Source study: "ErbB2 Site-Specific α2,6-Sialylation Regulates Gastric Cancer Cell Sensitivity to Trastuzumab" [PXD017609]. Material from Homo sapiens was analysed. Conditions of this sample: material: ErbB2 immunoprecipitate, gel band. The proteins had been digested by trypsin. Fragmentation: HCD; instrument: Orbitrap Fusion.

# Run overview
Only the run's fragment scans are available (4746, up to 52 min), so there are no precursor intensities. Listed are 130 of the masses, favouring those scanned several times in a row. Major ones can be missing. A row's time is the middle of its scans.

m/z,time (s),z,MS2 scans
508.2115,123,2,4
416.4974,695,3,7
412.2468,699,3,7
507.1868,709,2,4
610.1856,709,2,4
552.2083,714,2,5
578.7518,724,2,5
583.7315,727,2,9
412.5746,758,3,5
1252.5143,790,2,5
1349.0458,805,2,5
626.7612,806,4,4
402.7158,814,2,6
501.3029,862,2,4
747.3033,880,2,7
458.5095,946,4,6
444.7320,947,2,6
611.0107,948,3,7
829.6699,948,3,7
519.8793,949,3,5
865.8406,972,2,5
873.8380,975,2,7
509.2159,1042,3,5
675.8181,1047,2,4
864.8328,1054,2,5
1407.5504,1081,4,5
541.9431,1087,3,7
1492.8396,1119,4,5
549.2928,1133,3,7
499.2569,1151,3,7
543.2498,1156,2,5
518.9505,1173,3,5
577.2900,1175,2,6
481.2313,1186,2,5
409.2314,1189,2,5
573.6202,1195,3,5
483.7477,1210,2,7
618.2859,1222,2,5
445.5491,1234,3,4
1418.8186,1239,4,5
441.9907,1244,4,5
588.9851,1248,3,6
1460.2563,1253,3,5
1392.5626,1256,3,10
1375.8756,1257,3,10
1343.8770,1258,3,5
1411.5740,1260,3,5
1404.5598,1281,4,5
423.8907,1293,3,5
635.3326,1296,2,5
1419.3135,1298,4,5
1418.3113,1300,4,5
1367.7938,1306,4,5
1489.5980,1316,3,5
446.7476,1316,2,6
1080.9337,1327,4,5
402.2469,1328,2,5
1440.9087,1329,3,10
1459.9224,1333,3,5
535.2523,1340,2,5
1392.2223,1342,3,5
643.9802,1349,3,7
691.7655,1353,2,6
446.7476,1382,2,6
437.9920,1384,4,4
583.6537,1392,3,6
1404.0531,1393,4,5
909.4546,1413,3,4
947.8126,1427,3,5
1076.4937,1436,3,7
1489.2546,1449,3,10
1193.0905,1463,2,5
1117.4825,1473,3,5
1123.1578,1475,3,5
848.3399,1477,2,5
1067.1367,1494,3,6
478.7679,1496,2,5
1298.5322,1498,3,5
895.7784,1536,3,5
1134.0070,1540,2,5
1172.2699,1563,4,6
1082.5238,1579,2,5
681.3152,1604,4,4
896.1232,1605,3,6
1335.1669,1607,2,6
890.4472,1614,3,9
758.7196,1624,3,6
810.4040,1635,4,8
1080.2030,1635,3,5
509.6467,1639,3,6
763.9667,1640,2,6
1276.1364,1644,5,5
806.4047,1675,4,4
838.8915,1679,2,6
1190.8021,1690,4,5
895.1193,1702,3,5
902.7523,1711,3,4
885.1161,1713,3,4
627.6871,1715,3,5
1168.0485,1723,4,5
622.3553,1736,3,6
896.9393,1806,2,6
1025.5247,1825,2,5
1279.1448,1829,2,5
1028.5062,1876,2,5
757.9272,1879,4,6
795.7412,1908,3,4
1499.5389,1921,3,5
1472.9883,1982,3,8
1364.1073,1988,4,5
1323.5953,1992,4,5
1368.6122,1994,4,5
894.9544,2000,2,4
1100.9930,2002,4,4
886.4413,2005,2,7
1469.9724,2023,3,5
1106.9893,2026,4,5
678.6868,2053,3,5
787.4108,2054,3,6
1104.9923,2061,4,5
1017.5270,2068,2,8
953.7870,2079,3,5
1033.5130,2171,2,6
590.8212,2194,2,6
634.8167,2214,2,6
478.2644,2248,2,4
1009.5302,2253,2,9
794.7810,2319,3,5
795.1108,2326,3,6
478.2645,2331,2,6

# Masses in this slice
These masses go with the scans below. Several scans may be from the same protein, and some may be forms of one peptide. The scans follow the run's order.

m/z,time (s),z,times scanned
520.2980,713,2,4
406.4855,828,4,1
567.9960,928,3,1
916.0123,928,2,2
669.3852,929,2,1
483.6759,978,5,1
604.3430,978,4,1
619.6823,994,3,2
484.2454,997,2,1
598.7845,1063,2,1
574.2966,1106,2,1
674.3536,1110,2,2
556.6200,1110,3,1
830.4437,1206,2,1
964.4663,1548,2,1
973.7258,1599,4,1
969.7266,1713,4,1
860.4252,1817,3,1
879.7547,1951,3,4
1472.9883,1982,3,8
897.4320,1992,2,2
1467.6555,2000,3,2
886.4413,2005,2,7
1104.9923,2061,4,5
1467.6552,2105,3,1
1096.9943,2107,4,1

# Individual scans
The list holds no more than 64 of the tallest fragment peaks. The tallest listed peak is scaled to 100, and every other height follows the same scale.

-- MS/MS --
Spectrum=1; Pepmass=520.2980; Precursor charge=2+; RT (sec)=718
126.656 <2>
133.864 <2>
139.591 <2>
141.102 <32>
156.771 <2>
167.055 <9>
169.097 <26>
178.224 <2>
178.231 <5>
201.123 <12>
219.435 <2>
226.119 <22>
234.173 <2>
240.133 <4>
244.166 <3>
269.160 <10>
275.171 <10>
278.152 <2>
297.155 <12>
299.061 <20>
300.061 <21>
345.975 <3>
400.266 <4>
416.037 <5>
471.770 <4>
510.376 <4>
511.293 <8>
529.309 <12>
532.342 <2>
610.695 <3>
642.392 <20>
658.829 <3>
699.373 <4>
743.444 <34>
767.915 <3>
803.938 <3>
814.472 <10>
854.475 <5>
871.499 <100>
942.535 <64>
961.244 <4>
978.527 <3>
Matched peaks:
m/z 244.17: y2
m/z 400.27: y3
m/z 529.31: y4
m/z 642.39: y5
m/z 743.44: y6
m/z 814.47: y7
m/z 871.50: y8
m/z 942.54: y9
m/z 471.77: y9²⁺
m/z 169.10: b2
m/z 226.12: b3
m/z 297.16: b4
m/z 854.48: y8-NH3
m/z 141.10: a2
m/z 269.16: a4
Best hit: PAGATLERPK [confident, 99%]
From: Receptor tyrosine-protein kinase erbB-2 (ERBB2, P04626)

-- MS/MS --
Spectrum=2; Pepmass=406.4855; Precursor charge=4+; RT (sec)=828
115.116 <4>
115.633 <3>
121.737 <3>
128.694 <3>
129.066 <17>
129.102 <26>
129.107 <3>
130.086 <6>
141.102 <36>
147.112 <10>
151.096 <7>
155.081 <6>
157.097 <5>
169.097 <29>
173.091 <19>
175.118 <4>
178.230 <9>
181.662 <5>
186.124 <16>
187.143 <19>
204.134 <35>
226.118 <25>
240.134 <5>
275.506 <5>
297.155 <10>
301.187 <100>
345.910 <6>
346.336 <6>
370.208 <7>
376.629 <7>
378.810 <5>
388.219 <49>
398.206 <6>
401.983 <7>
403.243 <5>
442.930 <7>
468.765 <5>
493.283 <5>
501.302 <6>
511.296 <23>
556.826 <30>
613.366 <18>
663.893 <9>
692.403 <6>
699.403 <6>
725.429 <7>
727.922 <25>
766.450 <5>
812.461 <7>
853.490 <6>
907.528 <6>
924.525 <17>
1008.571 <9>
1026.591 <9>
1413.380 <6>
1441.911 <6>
Against scan 1, this peptide measures about 583.33 Da heavier. Recurring here: that scan's b2, b3 and b4.
Matched peaks:
m/z 147.11: y1
m/z 204.13: y2
m/z 301.19: y3
m/z 151.10: y3²⁺
m/z 388.22: y4
m/z 501.30: y5
m/z 556.83: y10²⁺
m/z 613.37: y11²⁺
m/z 663.89: y12²⁺
m/z 442.93: y12³⁺
m/z 699.40: y13²⁺
m/z 727.92: y14²⁺
m/z 169.10: b2
m/z 226.12: b3
m/z 297.16: b4
m/z 398.21: b5
m/z 511.30: b6
m/z 129.10: y1-H2O
m/z 130.09: y1-NH3
m/z 186.12: y2-H2O
m/z 370.21: y4-H2O
m/z 493.28: b6-H2O
m/z 141.10: a2
m/z 401.98: parent-H2O⁴⁺
m/z 129.07: int AG
m/z 155.08: int PG
m/z 173.09: int AT
Best hit: PAGATLERPKTLSPGK [confident, 98%]
From: Receptor tyrosine-protein kinase erbB-2 (ERBB2, P04626)

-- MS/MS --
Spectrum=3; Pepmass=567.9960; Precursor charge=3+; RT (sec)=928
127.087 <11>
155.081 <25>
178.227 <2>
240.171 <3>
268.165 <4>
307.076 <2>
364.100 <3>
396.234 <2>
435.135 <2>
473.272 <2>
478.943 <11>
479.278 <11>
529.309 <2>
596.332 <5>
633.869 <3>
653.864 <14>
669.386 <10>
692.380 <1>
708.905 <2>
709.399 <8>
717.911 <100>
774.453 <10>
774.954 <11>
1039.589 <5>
Matched peaks:
m/z 529.31: y4
m/z 1039.59: y10
m/z 633.87: y12²⁺
m/z 669.39: y13²⁺
m/z 717.91: y14²⁺
m/z 478.94: y14³⁺
m/z 774.45: y15²⁺
m/z 155.08: b2
m/z 268.17: b3
m/z 708.91: y14-H2O²⁺
m/z 709.40: y14-NH3²⁺
m/z 127.09: a2
m/z 240.17: a3
m/z 396.23: int PAAR
m/z 479.28: y14³⁺ isotope
m/z 774.95: y15²⁺ isotope
Best hit: GPLPAARPAGATLERPK [probable, 90%]
From: Receptor tyrosine-protein kinase erbB-2 (ERBB2, P04626)

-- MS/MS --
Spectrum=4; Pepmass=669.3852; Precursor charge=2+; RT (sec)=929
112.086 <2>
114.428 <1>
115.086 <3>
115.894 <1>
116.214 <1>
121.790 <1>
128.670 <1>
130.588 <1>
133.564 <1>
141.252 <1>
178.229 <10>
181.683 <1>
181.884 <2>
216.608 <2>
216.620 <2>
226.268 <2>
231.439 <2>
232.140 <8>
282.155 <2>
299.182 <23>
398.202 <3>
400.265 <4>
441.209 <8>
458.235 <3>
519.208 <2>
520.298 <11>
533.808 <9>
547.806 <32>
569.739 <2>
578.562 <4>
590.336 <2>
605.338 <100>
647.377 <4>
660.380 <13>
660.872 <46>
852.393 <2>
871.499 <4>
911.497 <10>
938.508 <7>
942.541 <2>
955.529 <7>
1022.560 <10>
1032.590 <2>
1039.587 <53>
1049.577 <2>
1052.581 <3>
Relative to scan 1, the neutral mass is about 298.17 Da heavier. Shared peaks include scan 1's y3, y8 and y9.
Matched peaks:
m/z 400.27: y3
m/z 871.50: y8
m/z 942.54: y9
m/z 1039.59: y10
m/z 520.30: y10²⁺
m/z 299.18: b3
m/z 938.51: b10
m/z 547.81: b11²⁺
m/z 1022.56: y10-NH3
m/z 282.16: b3-NH3
m/z 115.09: a2
m/z 660.38: parent-H2O²⁺
m/z 660.87: parent-NH3²⁺
m/z 398.20: int PAGAT
m/z 112.09: imm. R-NH3
Best hit: AARPAGATLERPK [probable, 85%]
From: Receptor tyrosine-protein kinase erbB-2 (ERBB2, P04626)

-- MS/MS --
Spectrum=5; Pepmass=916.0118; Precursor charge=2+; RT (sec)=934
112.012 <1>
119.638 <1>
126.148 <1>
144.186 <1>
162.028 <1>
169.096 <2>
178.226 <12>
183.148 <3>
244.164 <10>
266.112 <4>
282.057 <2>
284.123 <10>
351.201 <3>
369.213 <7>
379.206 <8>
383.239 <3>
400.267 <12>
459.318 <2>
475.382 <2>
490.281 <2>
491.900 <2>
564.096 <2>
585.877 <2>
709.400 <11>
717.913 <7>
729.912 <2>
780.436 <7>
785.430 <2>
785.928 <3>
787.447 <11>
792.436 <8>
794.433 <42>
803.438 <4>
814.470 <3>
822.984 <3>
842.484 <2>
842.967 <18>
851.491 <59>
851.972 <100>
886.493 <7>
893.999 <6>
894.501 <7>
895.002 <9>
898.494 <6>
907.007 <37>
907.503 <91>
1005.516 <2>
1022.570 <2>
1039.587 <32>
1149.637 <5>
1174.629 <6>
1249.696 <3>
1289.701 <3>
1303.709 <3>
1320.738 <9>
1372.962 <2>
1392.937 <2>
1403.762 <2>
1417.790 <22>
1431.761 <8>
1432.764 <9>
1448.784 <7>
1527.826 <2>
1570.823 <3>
Compared with scan 3, this peptide measures about 129.04 Da heavier. The peaks in common include scan 3's y10 and y14²⁺. Moved by the same mass: that scan's b2 to 284.12 (b3 here).
Matched peaks:
m/z 244.16: y2
m/z 400.27: y3
m/z 814.47: y7
m/z 1039.59: y10
m/z 717.91: y14²⁺
m/z 822.98: y16²⁺
m/z 851.49: y17²⁺
m/z 284.12: b3
m/z 792.44: b8
m/z 1431.76: b15
m/z 794.43: b16²⁺
m/z 842.97: b17²⁺
m/z 383.24: y3-NH3
m/z 1022.57: y10-NH3
m/z 1249.70: y12-NH3
m/z 1320.74: y13-NH3
m/z 1417.79: y14-NH3
m/z 709.40: y14-NH3²⁺
m/z 842.48: y17-H2O²⁺
m/z 266.11: b3-H2O
m/z 1570.82: b16-NH3
m/z 785.43: b16-H2O²⁺
m/z 785.93: b16-NH3²⁺
m/z 1403.76: a15
m/z 907.01: parent-H2O²⁺
m/z 907.50: parent-NH3²⁺
m/z 169.10: int PA
m/z 1432.76: b15 isotope
Best hit: EGPLPAARPAGATLERPK [confident, 99%]
From: Receptor tyrosine-protein kinase erbB-2 (ERBB2, P04626)

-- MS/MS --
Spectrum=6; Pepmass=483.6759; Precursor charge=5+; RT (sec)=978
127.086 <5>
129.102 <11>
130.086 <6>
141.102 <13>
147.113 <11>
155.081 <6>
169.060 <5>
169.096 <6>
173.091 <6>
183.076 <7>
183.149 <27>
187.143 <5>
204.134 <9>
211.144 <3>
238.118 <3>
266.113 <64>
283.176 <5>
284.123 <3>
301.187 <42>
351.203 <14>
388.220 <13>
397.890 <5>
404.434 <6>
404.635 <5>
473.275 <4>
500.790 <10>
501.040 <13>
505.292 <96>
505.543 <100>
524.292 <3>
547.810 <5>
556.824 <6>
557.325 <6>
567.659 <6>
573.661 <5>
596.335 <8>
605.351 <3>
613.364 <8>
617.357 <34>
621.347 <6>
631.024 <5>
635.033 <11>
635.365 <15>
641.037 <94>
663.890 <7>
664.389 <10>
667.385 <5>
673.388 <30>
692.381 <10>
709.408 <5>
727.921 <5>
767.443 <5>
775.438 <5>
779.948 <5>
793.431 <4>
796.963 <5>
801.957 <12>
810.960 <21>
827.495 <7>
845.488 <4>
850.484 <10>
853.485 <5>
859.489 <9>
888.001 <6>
Relative to scan 2, this peptide measures about 791.43 Da heavier. The peaks in common include scan 2's y1, y2, y3, y4, y10²⁺, y11²⁺, y12²⁺ and y14²⁺.
Matched peaks:
m/z 147.11: y1
m/z 204.13: y2
m/z 301.19: y3
m/z 388.22: y4
m/z 827.50: y8
m/z 556.82: y10²⁺
m/z 613.36: y11²⁺
m/z 663.89: y12²⁺
m/z 727.92: y14²⁺
m/z 617.36: y18³⁺
m/z 641.04: y19³⁺
m/z 673.39: y20³⁺
m/z 284.12: b3
m/z 129.10: y1-H2O
m/z 130.09: y1-NH3
m/z 283.18: y3-H2O
m/z 169.06: b2-H2O
m/z 266.11: b3-H2O
m/z 557.33: y10²⁺ isotope
m/z 664.39: y12²⁺ isotope
Best hit: EGPLPAARPAGATLERPKTLSPGK [confident, 99%]
From: Receptor tyrosine-protein kinase erbB-2 (ERBB2, P04626)

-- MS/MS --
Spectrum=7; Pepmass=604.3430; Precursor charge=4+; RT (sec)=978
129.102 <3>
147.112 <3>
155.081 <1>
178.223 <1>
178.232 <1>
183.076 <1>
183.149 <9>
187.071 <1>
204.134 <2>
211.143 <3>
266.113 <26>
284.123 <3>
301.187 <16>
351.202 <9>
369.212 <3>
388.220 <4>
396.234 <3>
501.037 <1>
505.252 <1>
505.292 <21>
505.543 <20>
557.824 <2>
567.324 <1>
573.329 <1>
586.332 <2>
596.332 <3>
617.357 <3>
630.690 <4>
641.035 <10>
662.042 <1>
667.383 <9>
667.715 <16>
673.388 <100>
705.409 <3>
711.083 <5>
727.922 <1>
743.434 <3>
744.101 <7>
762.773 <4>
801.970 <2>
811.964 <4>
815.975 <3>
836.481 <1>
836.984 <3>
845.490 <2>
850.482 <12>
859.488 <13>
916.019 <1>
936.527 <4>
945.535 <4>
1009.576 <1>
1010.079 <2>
The same neutral mass as scan 6, at another charge and at about the same time. The peaks in common include that scan's y1, y2, y3, y4, y14²⁺, y18³⁺, y19³⁺ and y20³⁺.
Matched peaks:
m/z 147.11: y1
m/z 204.13: y2
m/z 301.19: y3
m/z 388.22: y4
m/z 727.92: y14²⁺
m/z 811.96: y16²⁺
m/z 617.36: y18³⁺
m/z 641.04: y19³⁺
m/z 1009.58: y20²⁺
m/z 673.39: y20³⁺
m/z 711.08: y21³⁺
m/z 743.43: y22³⁺
m/z 557.82: y22⁴⁺
m/z 187.07: b2
m/z 284.12: b3
m/z 129.10: y1-H2O
m/z 266.11: b3-H2O
m/z 155.08: int GP
m/z 183.15: int PL-CO
m/z 211.14: int PL
m/z 396.23: int PAAR
m/z 1010.08: y20²⁺ isotope
Best hit: EGPLPAARPAGATLERPKTLSPGK [probable, 90%]
From: Receptor tyrosine-protein kinase erbB-2 (ERBB2, P04626)

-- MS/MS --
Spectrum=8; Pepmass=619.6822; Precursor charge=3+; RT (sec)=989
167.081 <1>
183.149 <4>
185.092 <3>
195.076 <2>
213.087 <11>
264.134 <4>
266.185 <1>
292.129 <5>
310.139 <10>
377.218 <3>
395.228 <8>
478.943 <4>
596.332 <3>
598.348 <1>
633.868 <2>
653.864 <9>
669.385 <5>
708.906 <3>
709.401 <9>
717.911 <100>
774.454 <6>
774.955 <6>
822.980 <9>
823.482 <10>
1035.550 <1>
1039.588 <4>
Matched peaks:
m/z 1039.59: y10
m/z 598.35: y11²⁺
m/z 633.87: y12²⁺
m/z 669.39: y13²⁺
m/z 717.91: y14²⁺
m/z 774.45: y15²⁺
m/z 822.98: y16²⁺
m/z 213.09: b2
m/z 310.14: b3
m/z 708.91: y14-H2O²⁺
m/z 709.40: y14-NH3²⁺
m/z 195.08: b2-H2O
m/z 292.13: b3-H2O
m/z 185.09: a2
m/z 774.96: y15²⁺ isotope
m/z 823.48: y16²⁺ isotope
Best hit: [Delta:H(2)C(2)]-EGPLPAARPAGATLERPK [unlikely, 35%]
From: Receptor tyrosine-protein kinase erbB-2 (ERBB2, P04626), if the peptide is right

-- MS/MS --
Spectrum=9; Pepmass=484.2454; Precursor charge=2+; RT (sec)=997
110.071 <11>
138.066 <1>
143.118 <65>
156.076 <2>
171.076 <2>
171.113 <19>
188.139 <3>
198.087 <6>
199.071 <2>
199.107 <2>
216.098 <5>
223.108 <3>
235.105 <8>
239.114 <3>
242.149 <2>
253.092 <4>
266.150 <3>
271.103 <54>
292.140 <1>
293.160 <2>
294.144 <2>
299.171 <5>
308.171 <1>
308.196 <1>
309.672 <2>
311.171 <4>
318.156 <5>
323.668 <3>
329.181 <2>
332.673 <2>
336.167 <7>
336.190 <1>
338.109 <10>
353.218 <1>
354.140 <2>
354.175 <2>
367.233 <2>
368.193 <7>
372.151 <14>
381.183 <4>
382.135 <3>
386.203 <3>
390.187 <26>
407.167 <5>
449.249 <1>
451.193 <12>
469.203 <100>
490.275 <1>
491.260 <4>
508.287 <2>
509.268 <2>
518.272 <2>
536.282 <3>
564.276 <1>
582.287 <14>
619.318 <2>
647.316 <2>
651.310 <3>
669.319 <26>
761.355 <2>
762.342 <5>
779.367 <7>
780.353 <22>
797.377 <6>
Matched peaks:
m/z 271.10: y2
m/z 372.15: y3
m/z 469.20: y4
m/z 235.11: y4²⁺
m/z 582.29: y5
m/z 669.32: y6
m/z 797.38: y7
m/z 171.11: b2
m/z 299.17: b3
m/z 386.20: b4
m/z 253.09: y2-H2O
m/z 354.14: y3-H2O
m/z 451.19: y4-H2O
m/z 564.28: y5-H2O
m/z 651.31: y6-H2O
m/z 779.37: y7-H2O
m/z 780.35: y7-NH3
m/z 390.19: y7-H2O²⁺
m/z 368.19: b4-H2O
m/z 143.12: a2
m/z 198.09: int QS-H2O
m/z 199.11: int PT
m/z 216.10: int QS
m/z 239.11: int TH
m/z 242.15: int LQ
m/z 311.17: int LQS-H2O
m/z 318.16: int PTH-H2O
m/z 329.18: int LQS
m/z 336.17: int PTH
m/z 449.25: int LPTH
m/z 110.07: imm. H
Best hit: GLQSLPTHD [confident, 99%]
From: Receptor tyrosine-protein kinase erbB-2 (ERBB2, P04626)

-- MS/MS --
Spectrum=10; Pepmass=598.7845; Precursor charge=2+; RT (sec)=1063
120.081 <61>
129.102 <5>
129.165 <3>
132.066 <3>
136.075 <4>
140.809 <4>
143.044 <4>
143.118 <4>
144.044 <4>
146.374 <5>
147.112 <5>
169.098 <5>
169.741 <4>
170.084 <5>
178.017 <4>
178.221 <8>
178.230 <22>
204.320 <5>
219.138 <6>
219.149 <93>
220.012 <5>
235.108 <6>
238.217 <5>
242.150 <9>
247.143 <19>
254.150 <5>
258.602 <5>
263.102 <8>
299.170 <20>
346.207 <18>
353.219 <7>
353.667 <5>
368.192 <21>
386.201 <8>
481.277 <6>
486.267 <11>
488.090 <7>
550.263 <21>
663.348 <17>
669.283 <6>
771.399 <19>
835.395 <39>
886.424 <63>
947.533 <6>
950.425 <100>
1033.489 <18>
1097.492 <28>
Matched peaks:
m/z 147.11: y1
m/z 346.21: y4
m/z 550.26: y6
m/z 663.35: y7
m/z 835.40: y9
m/z 950.43: y10
m/z 1097.49: y11
m/z 247.14: b2
m/z 129.10: y1-H2O
m/z 486.27: y6-CH4SO
m/z 771.40: y9-CH4SO
m/z 886.42: y10-CH4SO
m/z 1033.49: y11-CH4SO
m/z 219.15: a2
m/z 235.11: int FD-CO
m/z 263.10: int FD
m/z 120.08: imm. F
Best hit: VFDGDLGM[Oxidation]GAAK [confident, 99%]
From: Receptor tyrosine-protein kinase erbB-2 (ERBB2, P04626)

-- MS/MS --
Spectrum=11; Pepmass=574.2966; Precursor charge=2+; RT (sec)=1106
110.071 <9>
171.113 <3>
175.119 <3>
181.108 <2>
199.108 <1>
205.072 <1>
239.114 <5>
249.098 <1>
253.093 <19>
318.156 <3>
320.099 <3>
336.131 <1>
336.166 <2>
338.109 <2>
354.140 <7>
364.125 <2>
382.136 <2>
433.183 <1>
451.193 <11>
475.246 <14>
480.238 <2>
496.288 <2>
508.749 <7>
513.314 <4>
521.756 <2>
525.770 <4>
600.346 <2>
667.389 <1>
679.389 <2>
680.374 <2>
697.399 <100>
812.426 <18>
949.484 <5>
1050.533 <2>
Matched peaks:
m/z 175.12: y1
m/z 513.31: y4
m/z 600.35: y5
m/z 697.40: y6
m/z 812.43: y7
m/z 949.48: y8
m/z 475.25: y8²⁺
m/z 1050.53: y9
m/z 525.77: y9²⁺
m/z 199.11: b2
m/z 336.17: b3
m/z 451.19: b4
m/z 496.29: y4-NH3
m/z 679.39: y6-H2O
m/z 680.37: y6-NH3
m/z 318.16: b3-H2O
m/z 433.18: b4-H2O
m/z 171.11: a2
m/z 239.11: int TH
m/z 253.09: int HD
m/z 336.13: int THD-H2O
m/z 354.14: int THD
m/z 110.07: imm. H
Best hit: PTHDPSPLQR [confident, 99%]
From: Receptor tyrosine-protein kinase erbB-2 (ERBB2, P04626)

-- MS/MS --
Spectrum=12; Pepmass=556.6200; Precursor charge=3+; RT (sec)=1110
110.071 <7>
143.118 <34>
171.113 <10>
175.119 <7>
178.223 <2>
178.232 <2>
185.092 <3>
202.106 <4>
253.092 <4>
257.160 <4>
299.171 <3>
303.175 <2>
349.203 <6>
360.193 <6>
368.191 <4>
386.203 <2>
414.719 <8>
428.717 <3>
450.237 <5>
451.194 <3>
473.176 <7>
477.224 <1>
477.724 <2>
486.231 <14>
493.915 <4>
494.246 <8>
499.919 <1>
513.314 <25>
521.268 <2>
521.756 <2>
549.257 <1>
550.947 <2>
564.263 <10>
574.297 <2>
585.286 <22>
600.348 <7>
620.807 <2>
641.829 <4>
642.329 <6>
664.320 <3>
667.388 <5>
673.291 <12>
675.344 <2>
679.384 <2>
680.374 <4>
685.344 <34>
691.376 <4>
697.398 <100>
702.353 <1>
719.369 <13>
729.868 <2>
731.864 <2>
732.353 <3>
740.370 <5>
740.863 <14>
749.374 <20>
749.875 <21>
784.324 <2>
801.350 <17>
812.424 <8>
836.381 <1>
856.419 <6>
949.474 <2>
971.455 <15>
Matched peaks: none made
Best hit: unknown

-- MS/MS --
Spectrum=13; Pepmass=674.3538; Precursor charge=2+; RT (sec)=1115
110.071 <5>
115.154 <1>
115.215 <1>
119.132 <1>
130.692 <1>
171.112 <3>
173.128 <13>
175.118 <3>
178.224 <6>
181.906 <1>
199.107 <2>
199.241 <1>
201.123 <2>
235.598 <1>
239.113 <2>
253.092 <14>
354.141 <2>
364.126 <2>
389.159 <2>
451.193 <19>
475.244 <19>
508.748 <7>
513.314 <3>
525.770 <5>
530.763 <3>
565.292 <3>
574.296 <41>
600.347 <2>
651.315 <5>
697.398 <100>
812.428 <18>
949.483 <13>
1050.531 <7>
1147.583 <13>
Compared with scan 11, this peptide measures about 200.11 Da heavier. Shared peaks include that scan's y4, y5, y6, y7, y8, y8²⁺, y9 and y9²⁺. Shifted by that mass: scan 11's b4 to 651.32 (b6 here).
Matched peaks:
m/z 175.12: y1
m/z 513.31: y4
m/z 600.35: y5
m/z 697.40: y6
m/z 812.43: y7
m/z 949.48: y8
m/z 475.24: y8²⁺
m/z 1050.53: y9
m/z 525.77: y9²⁺
m/z 1147.58: y10
m/z 574.30: y10²⁺
m/z 201.12: b2
m/z 651.32: b6
m/z 565.29: y10-H2O²⁺
m/z 173.13: a2
m/z 171.11: int PT-CO
m/z 199.11: int PT
m/z 239.11: int TH
m/z 253.09: int HD
m/z 354.14: int THD
m/z 451.19: int PTHD
m/z 110.07: imm. H
Best hit: SLPTHDPSPLQR [confident, 99%]
From: Receptor tyrosine-protein kinase erbB-2 (ERBB2, P04626)

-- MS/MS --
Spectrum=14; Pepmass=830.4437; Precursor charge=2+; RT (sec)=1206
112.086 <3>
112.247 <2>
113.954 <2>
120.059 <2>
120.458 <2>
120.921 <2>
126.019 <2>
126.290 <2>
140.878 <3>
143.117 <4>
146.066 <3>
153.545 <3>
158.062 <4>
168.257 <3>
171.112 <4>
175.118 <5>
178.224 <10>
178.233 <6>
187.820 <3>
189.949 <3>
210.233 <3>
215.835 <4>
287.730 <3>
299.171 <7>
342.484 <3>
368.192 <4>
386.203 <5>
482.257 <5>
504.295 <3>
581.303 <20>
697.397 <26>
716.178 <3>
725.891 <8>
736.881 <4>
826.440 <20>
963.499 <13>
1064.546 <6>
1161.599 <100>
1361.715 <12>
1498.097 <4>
Matched peaks: none made
Best hit: not identified

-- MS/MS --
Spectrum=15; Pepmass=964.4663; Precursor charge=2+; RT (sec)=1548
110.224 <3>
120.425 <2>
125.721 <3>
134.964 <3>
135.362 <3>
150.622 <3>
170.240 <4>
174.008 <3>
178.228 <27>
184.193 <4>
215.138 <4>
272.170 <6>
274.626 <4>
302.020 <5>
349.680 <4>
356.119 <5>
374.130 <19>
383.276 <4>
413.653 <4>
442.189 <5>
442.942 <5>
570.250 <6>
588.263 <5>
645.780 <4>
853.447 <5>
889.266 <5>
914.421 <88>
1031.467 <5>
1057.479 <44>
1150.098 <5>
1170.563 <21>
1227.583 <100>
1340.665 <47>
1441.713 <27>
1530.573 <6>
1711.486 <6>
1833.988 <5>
Matched peaks:
m/z 272.17: y2
m/z 914.42: y8
m/z 1057.48: y9
m/z 1170.56: y10
m/z 1227.58: y11
m/z 1340.67: y12
m/z 1441.71: y13
m/z 374.13: b5
m/z 588.26: b7
m/z 356.12: b5-H2O
m/z 570.25: b7-H2O
m/z 853.45: b10-H2O
m/z 215.14: int LT
Best hit: SGGGDLTLGLE[Methyl]PSEEEAPR [possible, 40%]
From: Receptor tyrosine-protein kinase erbB-2 (ERBB2, P04626), if the peptide is right

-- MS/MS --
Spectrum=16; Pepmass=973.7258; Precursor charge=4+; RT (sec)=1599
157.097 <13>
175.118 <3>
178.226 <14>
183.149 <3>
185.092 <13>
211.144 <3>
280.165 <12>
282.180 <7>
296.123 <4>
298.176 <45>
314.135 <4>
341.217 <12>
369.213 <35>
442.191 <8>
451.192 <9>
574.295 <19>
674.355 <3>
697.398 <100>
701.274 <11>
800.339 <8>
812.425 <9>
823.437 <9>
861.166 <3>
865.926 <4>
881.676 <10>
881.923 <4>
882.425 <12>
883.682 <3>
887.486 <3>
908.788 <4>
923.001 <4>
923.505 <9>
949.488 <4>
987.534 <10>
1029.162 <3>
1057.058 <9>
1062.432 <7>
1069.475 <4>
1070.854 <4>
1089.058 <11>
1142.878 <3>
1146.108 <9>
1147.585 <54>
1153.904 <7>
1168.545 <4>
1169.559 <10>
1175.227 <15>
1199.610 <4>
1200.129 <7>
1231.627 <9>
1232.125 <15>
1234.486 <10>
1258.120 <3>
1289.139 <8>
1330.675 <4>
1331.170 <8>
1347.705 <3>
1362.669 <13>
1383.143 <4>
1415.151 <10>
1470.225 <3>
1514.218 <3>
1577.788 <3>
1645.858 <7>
Compared with scan 13, this peptide measures about 2544.18 Da heavier. Recurring here: that scan's y1, y6, y7, y8, y10 and y10²⁺.
Matched peaks:
m/z 175.12: y1
m/z 697.40: y6
m/z 812.43: y7
m/z 949.49: y8
m/z 1147.59: y10
m/z 574.30: y10²⁺
m/z 1347.71: y12
m/z 674.36: y12²⁺
m/z 1645.86: y15
m/z 823.44: y15²⁺
m/z 887.49: y16²⁺
m/z 923.00: y17²⁺
m/z 1089.06: y21²⁺
m/z 1231.63: y24²⁺
m/z 1289.14: y25²⁺
m/z 1362.67: y26²⁺
m/z 908.79: y26³⁺
m/z 1070.85: y32³⁺
m/z 1142.88: y34³⁺
m/z 1175.23: y35³⁺
m/z 185.09: b2
m/z 298.18: b3
m/z 369.21: b4
m/z 1069.48: b12
m/z 1168.55: b13
m/z 1330.68: y12-NH3
m/z 1057.06: y21-CH4SO²⁺
m/z 280.17: b3-H2O
m/z 157.10: a2
m/z 341.22: a4
m/z 183.15: int PL-CO
m/z 211.14: int PL
m/z 282.18: int PLA
m/z 296.12: int PSE-H2O
m/z 314.14: int PSE
m/z 442.19: int PSEGA
m/z 451.19: int PTHD
m/z 923.51: y17²⁺ isotope
m/z 1232.13: y24²⁺ isotope
Best hit: SPLAPSEGAGSDVFDGDLGM[Oxidation]GAAKGLQSLPTHDPSPLQR [confident, 99%]
From: Receptor tyrosine-protein kinase erbB-2 (ERBB2, P04626)

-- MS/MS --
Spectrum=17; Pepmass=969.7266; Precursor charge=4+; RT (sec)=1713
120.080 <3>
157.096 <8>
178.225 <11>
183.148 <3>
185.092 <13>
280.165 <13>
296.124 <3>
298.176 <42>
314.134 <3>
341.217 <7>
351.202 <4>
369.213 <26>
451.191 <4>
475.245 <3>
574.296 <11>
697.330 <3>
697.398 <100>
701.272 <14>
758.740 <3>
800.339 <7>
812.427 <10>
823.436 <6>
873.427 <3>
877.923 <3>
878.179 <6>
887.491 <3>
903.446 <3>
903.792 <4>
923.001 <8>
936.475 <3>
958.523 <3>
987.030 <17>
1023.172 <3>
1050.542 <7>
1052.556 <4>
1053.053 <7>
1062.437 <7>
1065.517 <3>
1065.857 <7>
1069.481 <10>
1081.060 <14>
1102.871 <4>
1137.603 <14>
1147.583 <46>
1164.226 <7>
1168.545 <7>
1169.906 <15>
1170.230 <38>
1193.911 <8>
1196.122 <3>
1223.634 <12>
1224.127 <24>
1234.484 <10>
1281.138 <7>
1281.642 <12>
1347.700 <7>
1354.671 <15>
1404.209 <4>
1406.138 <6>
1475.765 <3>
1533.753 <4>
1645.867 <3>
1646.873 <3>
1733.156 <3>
Compared with scan 16, this peptide measures about 16.00 Da lighter. Shared peaks include scan 16's y7, y10, y10²⁺, y12, y15, y15²⁺, y16²⁺ and y17²⁺. Shifted by that mass, divided by the ion's charge: that scan's y21²⁺ to 1081.06, y24²⁺ to 1223.63, y25²⁺ to 1281.14, y26²⁺ to 1354.67, y26³⁺ to 903.45.
Matched peaks:
m/z 697.40: y6
m/z 812.43: y7
m/z 475.25: y8²⁺
m/z 1050.54: y9
m/z 1147.58: y10
m/z 574.30: y10²⁺
m/z 1347.70: y12
m/z 1475.77: y13
m/z 1645.87: y15
m/z 823.44: y15²⁺
m/z 887.49: y16²⁺
m/z 923.00: y17²⁺
m/z 958.52: y18²⁺
m/z 987.03: y19²⁺
m/z 1052.56: y20²⁺
m/z 1081.06: y21²⁺
m/z 1137.60: y22²⁺
m/z 758.74: y22³⁺
m/z 1223.63: y24²⁺
m/z 1281.14: y25²⁺
m/z 1354.67: y26²⁺
m/z 903.45: y26³⁺
m/z 1404.21: y27²⁺
m/z 936.48: y27³⁺
m/z 1533.75: y30²⁺
m/z 1065.52: y32³⁺
m/z 1169.91: y35³⁺
m/z 185.09: b2
m/z 298.18: b3
m/z 369.21: b4
m/z 1069.48: b12
m/z 1168.55: b13
m/z 280.17: b3-H2O
m/z 351.20: b4-H2O
m/z 157.10: a2
m/z 341.22: a4
m/z 296.12: int PSE-H2O
m/z 314.13: int PSE
m/z 451.19: int PTHD
m/z 120.08: imm. F
m/z 1053.05: y20²⁺ isotope
m/z 1065.86: y32³⁺ isotope
m/z 1224.13: y24²⁺ isotope
m/z 1281.64: y25²⁺ isotope
m/z 1646.87: y15 isotope
Best hit: SPLAPSEGAGSDVFDGDLGMGAAKGLQSLPTHDPSPLQR [confident, 99%]
From: Receptor tyrosine-protein kinase erbB-2 (ERBB2, P04626)

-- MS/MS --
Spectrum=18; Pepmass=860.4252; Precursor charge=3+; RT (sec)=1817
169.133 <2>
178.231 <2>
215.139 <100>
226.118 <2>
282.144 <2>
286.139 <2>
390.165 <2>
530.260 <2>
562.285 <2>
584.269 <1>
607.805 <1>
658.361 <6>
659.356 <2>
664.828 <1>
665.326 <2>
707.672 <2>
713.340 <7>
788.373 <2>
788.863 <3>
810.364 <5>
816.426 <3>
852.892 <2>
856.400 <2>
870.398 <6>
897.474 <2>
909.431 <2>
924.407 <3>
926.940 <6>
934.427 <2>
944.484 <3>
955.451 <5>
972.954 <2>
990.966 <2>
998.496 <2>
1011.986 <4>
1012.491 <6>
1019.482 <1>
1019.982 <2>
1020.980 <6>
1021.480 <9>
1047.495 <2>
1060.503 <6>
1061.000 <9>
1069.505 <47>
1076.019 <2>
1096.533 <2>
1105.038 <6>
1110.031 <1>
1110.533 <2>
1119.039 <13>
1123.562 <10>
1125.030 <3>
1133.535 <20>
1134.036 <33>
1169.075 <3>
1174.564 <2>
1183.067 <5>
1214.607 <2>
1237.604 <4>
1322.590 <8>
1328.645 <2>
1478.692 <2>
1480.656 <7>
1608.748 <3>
Matched peaks:
m/z 215.14: y2
m/z 1123.56: y10
m/z 1237.60: y11
m/z 226.12: b3
m/z 944.48: b10
m/z 852.89: b17²⁺
m/z 934.43: b18²⁺
m/z 990.97: b19²⁺
m/z 1019.48: b20²⁺
m/z 1076.02: b21²⁺
m/z 1133.54: b22²⁺
m/z 1183.07: b23²⁺
m/z 1125.03: b22-NH3²⁺
m/z 1174.56: b23-NH3²⁺
m/z 282.14: int PPS
m/z 286.14: int PST
m/z 530.26: int PPSTF
m/z 1019.98: b20²⁺ isotope
m/z 1134.04: b22²⁺ isotope
Best hit: GAPPSTFKGTPTAENPEYLGLDVPV, carrying a sodium ion in place of a proton (+21.982 Da) at an undetermined site [possible, 40%]
From: Receptor tyrosine-protein kinase erbB-2 (ERBB2, P04626), if the peptide is right

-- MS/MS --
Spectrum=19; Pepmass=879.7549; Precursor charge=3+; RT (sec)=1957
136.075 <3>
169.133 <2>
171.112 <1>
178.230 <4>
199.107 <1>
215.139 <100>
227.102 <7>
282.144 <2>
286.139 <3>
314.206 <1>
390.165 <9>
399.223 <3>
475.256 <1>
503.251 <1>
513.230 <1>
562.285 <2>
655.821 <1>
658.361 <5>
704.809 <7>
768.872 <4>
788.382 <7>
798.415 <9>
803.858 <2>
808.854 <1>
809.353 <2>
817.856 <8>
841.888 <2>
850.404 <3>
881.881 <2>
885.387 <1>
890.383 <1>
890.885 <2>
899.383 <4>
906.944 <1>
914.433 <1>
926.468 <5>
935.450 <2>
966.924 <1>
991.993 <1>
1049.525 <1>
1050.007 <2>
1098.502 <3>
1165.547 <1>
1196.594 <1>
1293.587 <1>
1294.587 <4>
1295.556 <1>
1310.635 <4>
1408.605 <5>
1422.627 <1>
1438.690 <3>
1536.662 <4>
Matched peaks:
m/z 215.14: y2
m/z 314.21: y3
m/z 1293.59: b13
m/z 1422.63: b14
m/z 1536.66: b15
m/z 881.88: b17²⁺
m/z 926.47: b10-H3PO4
m/z 1438.69: b15-H3PO4
m/z 808.85: b16-NH3²⁺
m/z 914.43: b18-H3PO4²⁺
m/z 171.11: int LG
m/z 199.11: int PT
m/z 227.10: int PE
m/z 282.14: int PPS
m/z 286.14: int PST
m/z 390.17: int PEY
m/z 399.22: int LGLD
m/z 503.25: int PEYL
m/z 513.23: int PTAEN
m/z 136.08: imm. Y
Best hit: GAPPSTFKGT[Phospho]PTAENPEYLGLDVPV [possible, 55%] / GAPPS[Phospho]TFKGTPTAENPEYLGLDVPV [unlikely, 20%] / GAPPST[Phospho]FKGTPTAENPEYLGLDVPV [unlikely, 10%]
From: Receptor tyrosine-protein kinase erbB-2 (ERBB2, P04626)

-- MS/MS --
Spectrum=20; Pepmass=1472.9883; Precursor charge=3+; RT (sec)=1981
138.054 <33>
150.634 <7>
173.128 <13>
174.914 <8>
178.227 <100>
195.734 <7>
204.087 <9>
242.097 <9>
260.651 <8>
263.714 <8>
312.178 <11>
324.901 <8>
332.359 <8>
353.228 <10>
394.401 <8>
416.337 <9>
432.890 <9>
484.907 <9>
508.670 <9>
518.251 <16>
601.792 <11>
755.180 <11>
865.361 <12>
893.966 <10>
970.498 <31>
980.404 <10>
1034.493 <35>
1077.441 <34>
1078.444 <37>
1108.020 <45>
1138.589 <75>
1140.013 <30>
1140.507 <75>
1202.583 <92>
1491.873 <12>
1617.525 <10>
Matched peaks:
m/z 312.18: y2
m/z 1034.49: y10
m/z 1202.58: y12
m/z 601.79: y12²⁺
m/z 1140.01: y21²⁺
m/z 970.50: y10-CH4SO
m/z 1138.59: y12-CH4SO
m/z 1108.02: y21-CH4SO²⁺
m/z 173.13: a2
m/z 1140.51: y21²⁺ isotope
Best hit: SLLEDDDM[Oxidation]GDLVDAEEYLVPQQGFFC[Carbamidomethyl]PDPAPGAGGM[Oxidation]VHHR [unlikely, 25%] / SLLEDDDM[Oxidation]GDLVDAEEYLVPQQGFFC[Carbamidomethyl]PDPAP[Oxidation]GAGGMVHHR [unlikely, 10%]
From: Receptor tyrosine-protein kinase erbB-2 (ERBB2, P04626), if the peptide is right

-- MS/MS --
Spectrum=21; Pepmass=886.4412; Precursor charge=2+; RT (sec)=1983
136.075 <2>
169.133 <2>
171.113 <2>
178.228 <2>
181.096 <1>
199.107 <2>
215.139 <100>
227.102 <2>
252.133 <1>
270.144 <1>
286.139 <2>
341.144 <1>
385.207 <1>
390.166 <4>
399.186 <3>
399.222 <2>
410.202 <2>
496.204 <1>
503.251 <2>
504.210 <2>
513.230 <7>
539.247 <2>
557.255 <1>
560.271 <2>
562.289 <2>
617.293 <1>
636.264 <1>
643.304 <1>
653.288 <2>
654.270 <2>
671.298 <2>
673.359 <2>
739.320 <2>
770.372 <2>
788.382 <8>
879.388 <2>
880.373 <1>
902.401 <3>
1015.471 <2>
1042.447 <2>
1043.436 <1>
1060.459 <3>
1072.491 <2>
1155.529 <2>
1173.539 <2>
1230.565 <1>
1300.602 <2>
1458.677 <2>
Matched peaks:
m/z 215.14: y2
m/z 557.26: b6
m/z 671.30: b7
m/z 1060.46: b10
m/z 1173.54: b11
m/z 1230.57: b12
m/z 1458.68: b14
m/z 410.20: b5-H2O
m/z 539.25: b6-H2O
m/z 653.29: b7-H2O
m/z 654.27: b7-NH3
m/z 879.39: b9-H2O
m/z 880.37: b9-NH3
m/z 1042.45: b10-H2O
m/z 1043.44: b10-NH3
m/z 1155.53: b11-H2O
m/z 643.30: a7
m/z 171.11: int LG
m/z 181.10: int TP-H2O
m/z 199.11: int TP
m/z 227.10: int PE
m/z 252.13: int PTA-H2O
m/z 270.14: int PTA
m/z 286.14: int GLD
m/z 341.14: int ENP
m/z 385.21: int GLDV
m/z 390.17: int PEY
m/z 399.19: int PTAE
m/z 399.22: int LGLD
m/z 503.25: int PEYL
m/z 504.21: int NPEY
m/z 513.23: int PTAEN
m/z 560.27: int PEYLG
m/z 673.36: int PEYLGL
m/z 136.08: imm. Y
Best hit: GTPTAENPEYLGLDVPV [probable, 90%]
From: Receptor tyrosine-protein kinase erbB-2 (ERBB2, P04626)

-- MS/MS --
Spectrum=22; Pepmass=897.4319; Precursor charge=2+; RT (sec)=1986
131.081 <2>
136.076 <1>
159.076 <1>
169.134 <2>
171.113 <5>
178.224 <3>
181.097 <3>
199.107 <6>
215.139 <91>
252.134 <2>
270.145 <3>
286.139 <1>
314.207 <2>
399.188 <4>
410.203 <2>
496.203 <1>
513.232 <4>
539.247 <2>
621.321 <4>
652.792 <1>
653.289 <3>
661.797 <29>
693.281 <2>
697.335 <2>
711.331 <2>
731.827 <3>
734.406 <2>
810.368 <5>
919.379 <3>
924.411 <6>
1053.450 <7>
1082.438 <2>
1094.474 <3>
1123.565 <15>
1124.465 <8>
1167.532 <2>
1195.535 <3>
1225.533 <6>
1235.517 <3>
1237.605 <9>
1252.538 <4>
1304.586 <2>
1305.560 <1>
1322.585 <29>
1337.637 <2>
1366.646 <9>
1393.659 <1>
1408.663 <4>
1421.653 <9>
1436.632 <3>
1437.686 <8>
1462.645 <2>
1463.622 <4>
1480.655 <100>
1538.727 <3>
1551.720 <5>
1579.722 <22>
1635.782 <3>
Compared with scan 21, the neutral mass is about 21.98 Da heavier. Recurring here: that scan's y2. Shifted by that mass: scan 21's b10 to 1082.44, b12 to 1252.54, b14 to 1480.66.
Matched peaks:
m/z 215.14: y2
m/z 314.21: y3
m/z 1123.57: y10
m/z 1237.61: y11
m/z 1366.65: y12
m/z 1437.69: y13
m/z 1538.73: y14
m/z 1635.78: y15
m/z 159.08: b2
m/z 919.38: b9
m/z 1082.44: b10
m/z 1252.54: b12
m/z 1480.66: b14
m/z 1579.72: b15
m/z 410.20: b5-H2O
m/z 539.25: b6-H2O
m/z 653.29: b7-H2O
m/z 1235.52: b12-NH3
m/z 1462.65: b14-H2O
m/z 1463.62: b14-NH3
m/z 131.08: a2
m/z 1551.72: a15
m/z 171.11: int LG
m/z 181.10: int TP-H2O
m/z 199.11: int TP
m/z 252.13: int PTA-H2O
m/z 270.15: int PTA
m/z 286.14: int GLD
m/z 399.19: int PTAE
m/z 513.23: int PTAEN
m/z 136.08: imm. Y
Best hit: GTPTAENPEYLGLDVPV, carrying a sodium ion in place of a proton (+21.982 Da) at an undetermined site [probable, 90%]
From: Receptor tyrosine-protein kinase erbB-2 (ERBB2, P04626)

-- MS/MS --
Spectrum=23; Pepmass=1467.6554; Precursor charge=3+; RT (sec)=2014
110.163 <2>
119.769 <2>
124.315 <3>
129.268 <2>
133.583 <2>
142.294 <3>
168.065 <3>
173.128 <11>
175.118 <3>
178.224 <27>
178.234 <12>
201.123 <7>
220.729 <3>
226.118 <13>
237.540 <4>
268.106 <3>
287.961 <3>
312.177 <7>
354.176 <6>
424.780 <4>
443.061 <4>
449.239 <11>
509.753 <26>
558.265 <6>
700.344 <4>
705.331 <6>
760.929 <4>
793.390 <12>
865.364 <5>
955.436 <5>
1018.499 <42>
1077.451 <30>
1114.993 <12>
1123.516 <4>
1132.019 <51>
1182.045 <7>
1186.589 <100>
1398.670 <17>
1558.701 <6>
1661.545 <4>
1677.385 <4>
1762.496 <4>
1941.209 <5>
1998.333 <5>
Matched peaks:
m/z 175.12: y1
m/z 312.18: y2
m/z 449.24: y3
m/z 793.39: y7
m/z 1018.50: y10
m/z 509.75: y10²⁺
m/z 1186.59: y12
m/z 1398.67: y14
m/z 1558.70: y15
m/z 955.44: y18²⁺
m/z 1132.02: y21²⁺
m/z 201.12: b2
m/z 173.13: a2
m/z 226.12: int PQ
m/z 354.18: int PQQ
m/z 558.27: int PQQGF
m/z 705.33: int PQQGFF
Best hit: SLLEDDDM[Oxidation]GDLVDAEEYLVPQQGFFC[Carbamidomethyl]PDPAPGAGGMVHHR [probable, 90%]
From: Receptor tyrosine-protein kinase erbB-2 (ERBB2, P04626)

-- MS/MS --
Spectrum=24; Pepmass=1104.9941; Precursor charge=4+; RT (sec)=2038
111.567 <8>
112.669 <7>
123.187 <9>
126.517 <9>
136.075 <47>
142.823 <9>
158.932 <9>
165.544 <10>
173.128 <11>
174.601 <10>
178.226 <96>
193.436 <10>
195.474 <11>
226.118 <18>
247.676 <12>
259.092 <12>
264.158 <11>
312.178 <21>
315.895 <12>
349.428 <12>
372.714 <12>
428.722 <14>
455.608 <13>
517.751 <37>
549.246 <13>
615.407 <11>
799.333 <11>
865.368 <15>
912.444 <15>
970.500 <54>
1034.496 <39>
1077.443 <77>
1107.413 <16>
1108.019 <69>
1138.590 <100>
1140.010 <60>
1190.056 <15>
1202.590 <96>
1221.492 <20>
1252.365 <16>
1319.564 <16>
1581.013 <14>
Matched peaks:
m/z 312.18: y2
m/z 1034.50: y10
m/z 517.75: y10²⁺
m/z 1202.59: y12
m/z 1140.01: y21²⁺
m/z 1107.41: b10
m/z 1319.56: b12
m/z 970.50: y10-CH4SO
m/z 1138.59: y12-CH4SO
m/z 1108.02: y21-CH4SO²⁺
m/z 173.13: a2
m/z 226.12: int APG
m/z 136.08: imm. Y
Best hit: SLLEDDDM[Oxidation]GDLVDAEEYLVPQQGFFC[Carbamidomethyl]PDPAPGAGGM[Oxidation]VHHR [unlikely, 25%] / SLLEDDDM[Oxidation]GDLVDAEEYLVPQQGFFC[Carbamidomethyl]PDPAP[Oxidation]GAGGMVHHR [unlikely, 10%]
From: Receptor tyrosine-protein kinase erbB-2 (ERBB2, P04626), if the peptide is right

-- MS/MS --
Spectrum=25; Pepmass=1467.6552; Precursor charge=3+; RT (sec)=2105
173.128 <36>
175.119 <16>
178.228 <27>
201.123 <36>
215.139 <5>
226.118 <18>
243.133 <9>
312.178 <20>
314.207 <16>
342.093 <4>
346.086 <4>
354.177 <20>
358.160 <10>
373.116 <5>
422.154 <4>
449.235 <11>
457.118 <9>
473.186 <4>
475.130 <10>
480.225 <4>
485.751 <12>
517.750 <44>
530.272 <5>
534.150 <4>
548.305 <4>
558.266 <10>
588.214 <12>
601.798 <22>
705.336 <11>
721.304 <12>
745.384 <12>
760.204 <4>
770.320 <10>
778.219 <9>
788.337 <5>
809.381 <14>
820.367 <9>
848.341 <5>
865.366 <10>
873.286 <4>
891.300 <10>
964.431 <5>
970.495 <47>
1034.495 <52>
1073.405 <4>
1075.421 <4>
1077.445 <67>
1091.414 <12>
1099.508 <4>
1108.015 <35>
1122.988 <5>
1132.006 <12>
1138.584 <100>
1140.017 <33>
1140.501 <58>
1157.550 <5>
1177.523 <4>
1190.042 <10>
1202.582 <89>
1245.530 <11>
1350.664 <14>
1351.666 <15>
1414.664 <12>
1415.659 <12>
The same precursor as scan 23, but 2 min later. A modification may sit on another residue here, which would move the fragments between the two sites. Recurring here: scan 23's b2, y1, y2 and y3.
Matched peaks:
m/z 175.12: y1
m/z 312.18: y2
m/z 449.24: y3
m/z 548.31: y4
m/z 809.38: y7
m/z 1034.50: y10
m/z 517.75: y10²⁺
m/z 1202.58: y12
m/z 601.80: y12²⁺
m/z 1414.66: y14
m/z 1140.02: y21²⁺
m/z 201.12: b2
m/z 314.21: b3
m/z 788.34: b7
m/z 1091.41: b10
m/z 745.38: y7-CH4SO
m/z 970.50: y10-CH4SO
m/z 485.75: y10-CH4SO²⁺
m/z 1138.58: y12-CH4SO
m/z 1350.66: y14-CH4SO
m/z 1108.02: y21-CH4SO²⁺
m/z 770.32: b7-H2O
m/z 1073.41: b10-H2O
m/z 173.13: a2
m/z 215.14: int LE-CO
m/z 226.12: int PQ
m/z 243.13: int LE
m/z 346.09: int DDD
m/z 354.18: int PQQ
m/z 358.16: int LED
m/z 373.12: int C[Carbamidomethyl]PD
m/z 422.15: int EEY
m/z 473.19: int LEDD
m/z 475.13: int EDDD
m/z 480.23: int QGFF
m/z 558.27: int PQQGF
m/z 705.34: int PQQGFF
m/z 1351.67: y14-CH4SO isotope
m/z 1415.66: y14 isotope
Best hit: SLLEDDDMGDLVDAEEYLVPQQGFFC[Carbamidomethyl]PDPAPGAGGM[Oxidation]VHHR [probable, 90%]
From: Receptor tyrosine-protein kinase erbB-2 (ERBB2, P04626)

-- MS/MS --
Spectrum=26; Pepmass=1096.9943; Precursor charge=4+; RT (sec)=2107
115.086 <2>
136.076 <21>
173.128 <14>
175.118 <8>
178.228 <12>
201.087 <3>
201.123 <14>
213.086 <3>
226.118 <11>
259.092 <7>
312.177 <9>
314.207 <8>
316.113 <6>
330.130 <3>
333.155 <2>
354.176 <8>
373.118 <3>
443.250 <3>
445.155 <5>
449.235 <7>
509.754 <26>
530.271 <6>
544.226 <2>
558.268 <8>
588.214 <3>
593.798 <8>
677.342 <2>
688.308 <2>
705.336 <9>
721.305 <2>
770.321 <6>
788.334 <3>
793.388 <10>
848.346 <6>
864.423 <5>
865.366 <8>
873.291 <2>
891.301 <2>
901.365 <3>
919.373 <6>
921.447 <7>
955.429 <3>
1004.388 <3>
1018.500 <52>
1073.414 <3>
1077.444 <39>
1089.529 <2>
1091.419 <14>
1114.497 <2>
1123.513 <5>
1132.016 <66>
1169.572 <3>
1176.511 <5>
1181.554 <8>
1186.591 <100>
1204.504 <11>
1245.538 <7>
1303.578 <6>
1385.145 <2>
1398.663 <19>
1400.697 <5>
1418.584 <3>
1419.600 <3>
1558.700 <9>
Against scan 25, this peptide measures about 16.00 Da lighter. The peaks in common include that scan's b2, b3, b7, b10, y1, y2 and y3. Shifted by that mass, divided by the ion's charge: that scan's y7 to 793.39, y10 to 1018.50, y10²⁺ to 509.75, y12 to 1186.59, y12²⁺ to 593.80.
Matched peaks:
m/z 175.12: y1
m/z 312.18: y2
m/z 449.24: y3
m/z 793.39: y7
m/z 864.42: y8
m/z 921.45: y9
m/z 1018.50: y10
m/z 509.75: y10²⁺
m/z 1089.53: y11
m/z 1186.59: y12
m/z 593.80: y12²⁺
m/z 1398.66: y14
m/z 1558.70: y15
m/z 955.43: y18²⁺
m/z 1132.02: y21²⁺
m/z 1181.55: y22²⁺
m/z 201.12: b2
m/z 314.21: b3
m/z 443.25: b4
m/z 788.33: b7
m/z 919.37: b8
m/z 1091.42: b10
m/z 1204.50: b11
m/z 1303.58: b12
m/z 1418.58: b13
m/z 1169.57: y12-NH3
m/z 1123.51: y21-NH3²⁺
m/z 770.32: b7-H2O
m/z 901.37: b8-H2O
m/z 1073.41: b10-H2O
m/z 173.13: a2
m/z 1176.51: a11
m/z 201.09: int AE
m/z 213.09: int PD
m/z 226.12: int PQ
m/z 259.09: int EE
m/z 316.11: int DAE
m/z 330.13: int AEE
m/z 333.16: int QGF
m/z 354.18: int PQQ
m/z 373.12: int C[Carbamidomethyl]PD
m/z 445.16: int DAEE
m/z 558.27: int PQQGF
m/z 705.34: int PQQGFF
m/z 136.08: imm. Y
m/z 1419.60: b13 isotope
Best hit: SLLEDDDMGDLVDAEEYLVPQQGFFC[Carbamidomethyl]PDPAPGAGGMVHHR [confident, 99%]
From: Receptor tyrosine-protein kinase erbB-2 (ERBB2, P04626)

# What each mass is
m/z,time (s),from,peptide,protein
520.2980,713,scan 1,PAGATLERPK,ERBB2
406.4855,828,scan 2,PAGATLERPKTLSPGK,ERBB2
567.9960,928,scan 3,GPLPAARPAGATLERPK,ERBB2
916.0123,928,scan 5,EGPLPAARPAGATLERPK,ERBB2
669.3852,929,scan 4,AARPAGATLERPK,ERBB2
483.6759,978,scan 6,EGPLPAARPAGATLERPKTLSPGK,ERBB2
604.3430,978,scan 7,EGPLPAARPAGATLERPKTLSPGK,ERBB2
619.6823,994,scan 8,[Delta:H(2)C(2)]-EGPLPAARPAGATLERPK (only a guess),"ERBB2, if the peptide is right"
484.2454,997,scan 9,GLQSLPTHD,ERBB2
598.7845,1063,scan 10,VFDGDLGM[Oxidation]GAAK,ERBB2
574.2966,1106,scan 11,PTHDPSPLQR,ERBB2
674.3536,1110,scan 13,SLPTHDPSPLQR,ERBB2
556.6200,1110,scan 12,unlabelled,-
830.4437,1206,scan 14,unlabelled,-
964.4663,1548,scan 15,SGGGDLTLGLE[Methyl]PSEEEAPR (only a guess),"ERBB2, if the peptide is right"
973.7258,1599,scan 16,SPLAPSEGAGSDVFDGDLGM[Oxidation]GAAKGLQSLPTHDPSPLQR,ERBB2
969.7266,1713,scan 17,SPLAPSEGAGSDVFDGDLGMGAAKGLQSLPTHDPSPLQR,ERBB2
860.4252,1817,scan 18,GAPPSTFKGTPTAENPEYLGLDVPV with a sodium ion in place of a proton (+21.982 Da); the site is not settled (only a guess),"ERBB2, if the peptide is right"
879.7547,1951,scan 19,GAPPSTFKGT[Phospho]PTAENPEYLGLDVPV (site uncertain),ERBB2
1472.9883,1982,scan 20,SLLEDDDM[Oxidation]GDLVDAEEYLVPQQGFFC[Carbamidomethyl]PDPAPGAGGM[Oxidation]VHHR (only a guess),"ERBB2, if the peptide is right"
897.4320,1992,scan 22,"GTPTAENPEYLGLDVPV, carrying a sodium ion in place of a proton (+21.982 Da) at an undetermined site",ERBB2
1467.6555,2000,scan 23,SLLEDDDM[Oxidation]GDLVDAEEYLVPQQGFFC[Carbamidomethyl]PDPAPGAGGMVHHR,ERBB2
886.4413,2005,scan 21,GTPTAENPEYLGLDVPV,ERBB2
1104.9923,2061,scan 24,SLLEDDDM[Oxidation]GDLVDAEEYLVPQQGFFC[Carbamidomethyl]PDPAPGAGGM[Oxidation]VHHR (only a guess),"ERBB2, if the peptide is right"
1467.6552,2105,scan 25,SLLEDDDMGDLVDAEEYLVPQQGFFC[Carbamidomethyl]PDPAPGAGGM[Oxidation]VHHR,ERBB2
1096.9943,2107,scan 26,SLLEDDDMGDLVDAEEYLVPQQGFFC[Carbamidomethyl]PDPAPGAGGMVHHR,ERBB2

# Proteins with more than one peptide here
- Scans 1, 2, 3, 4, 5, 6, 7, 9, 10, 11, 13, 16, 17, 19, 21, 22, 23, 25 and 26: 14 peptides of Receptor tyrosine-protein kinase erbB-2 (ERBB2, P04626). These scans cover residues 1007-1046, 1073-1111, 1154-1177 and 1231-1255 of its 1255 residues. Scans 8, 15, 18, 20 and 24 may belong here too.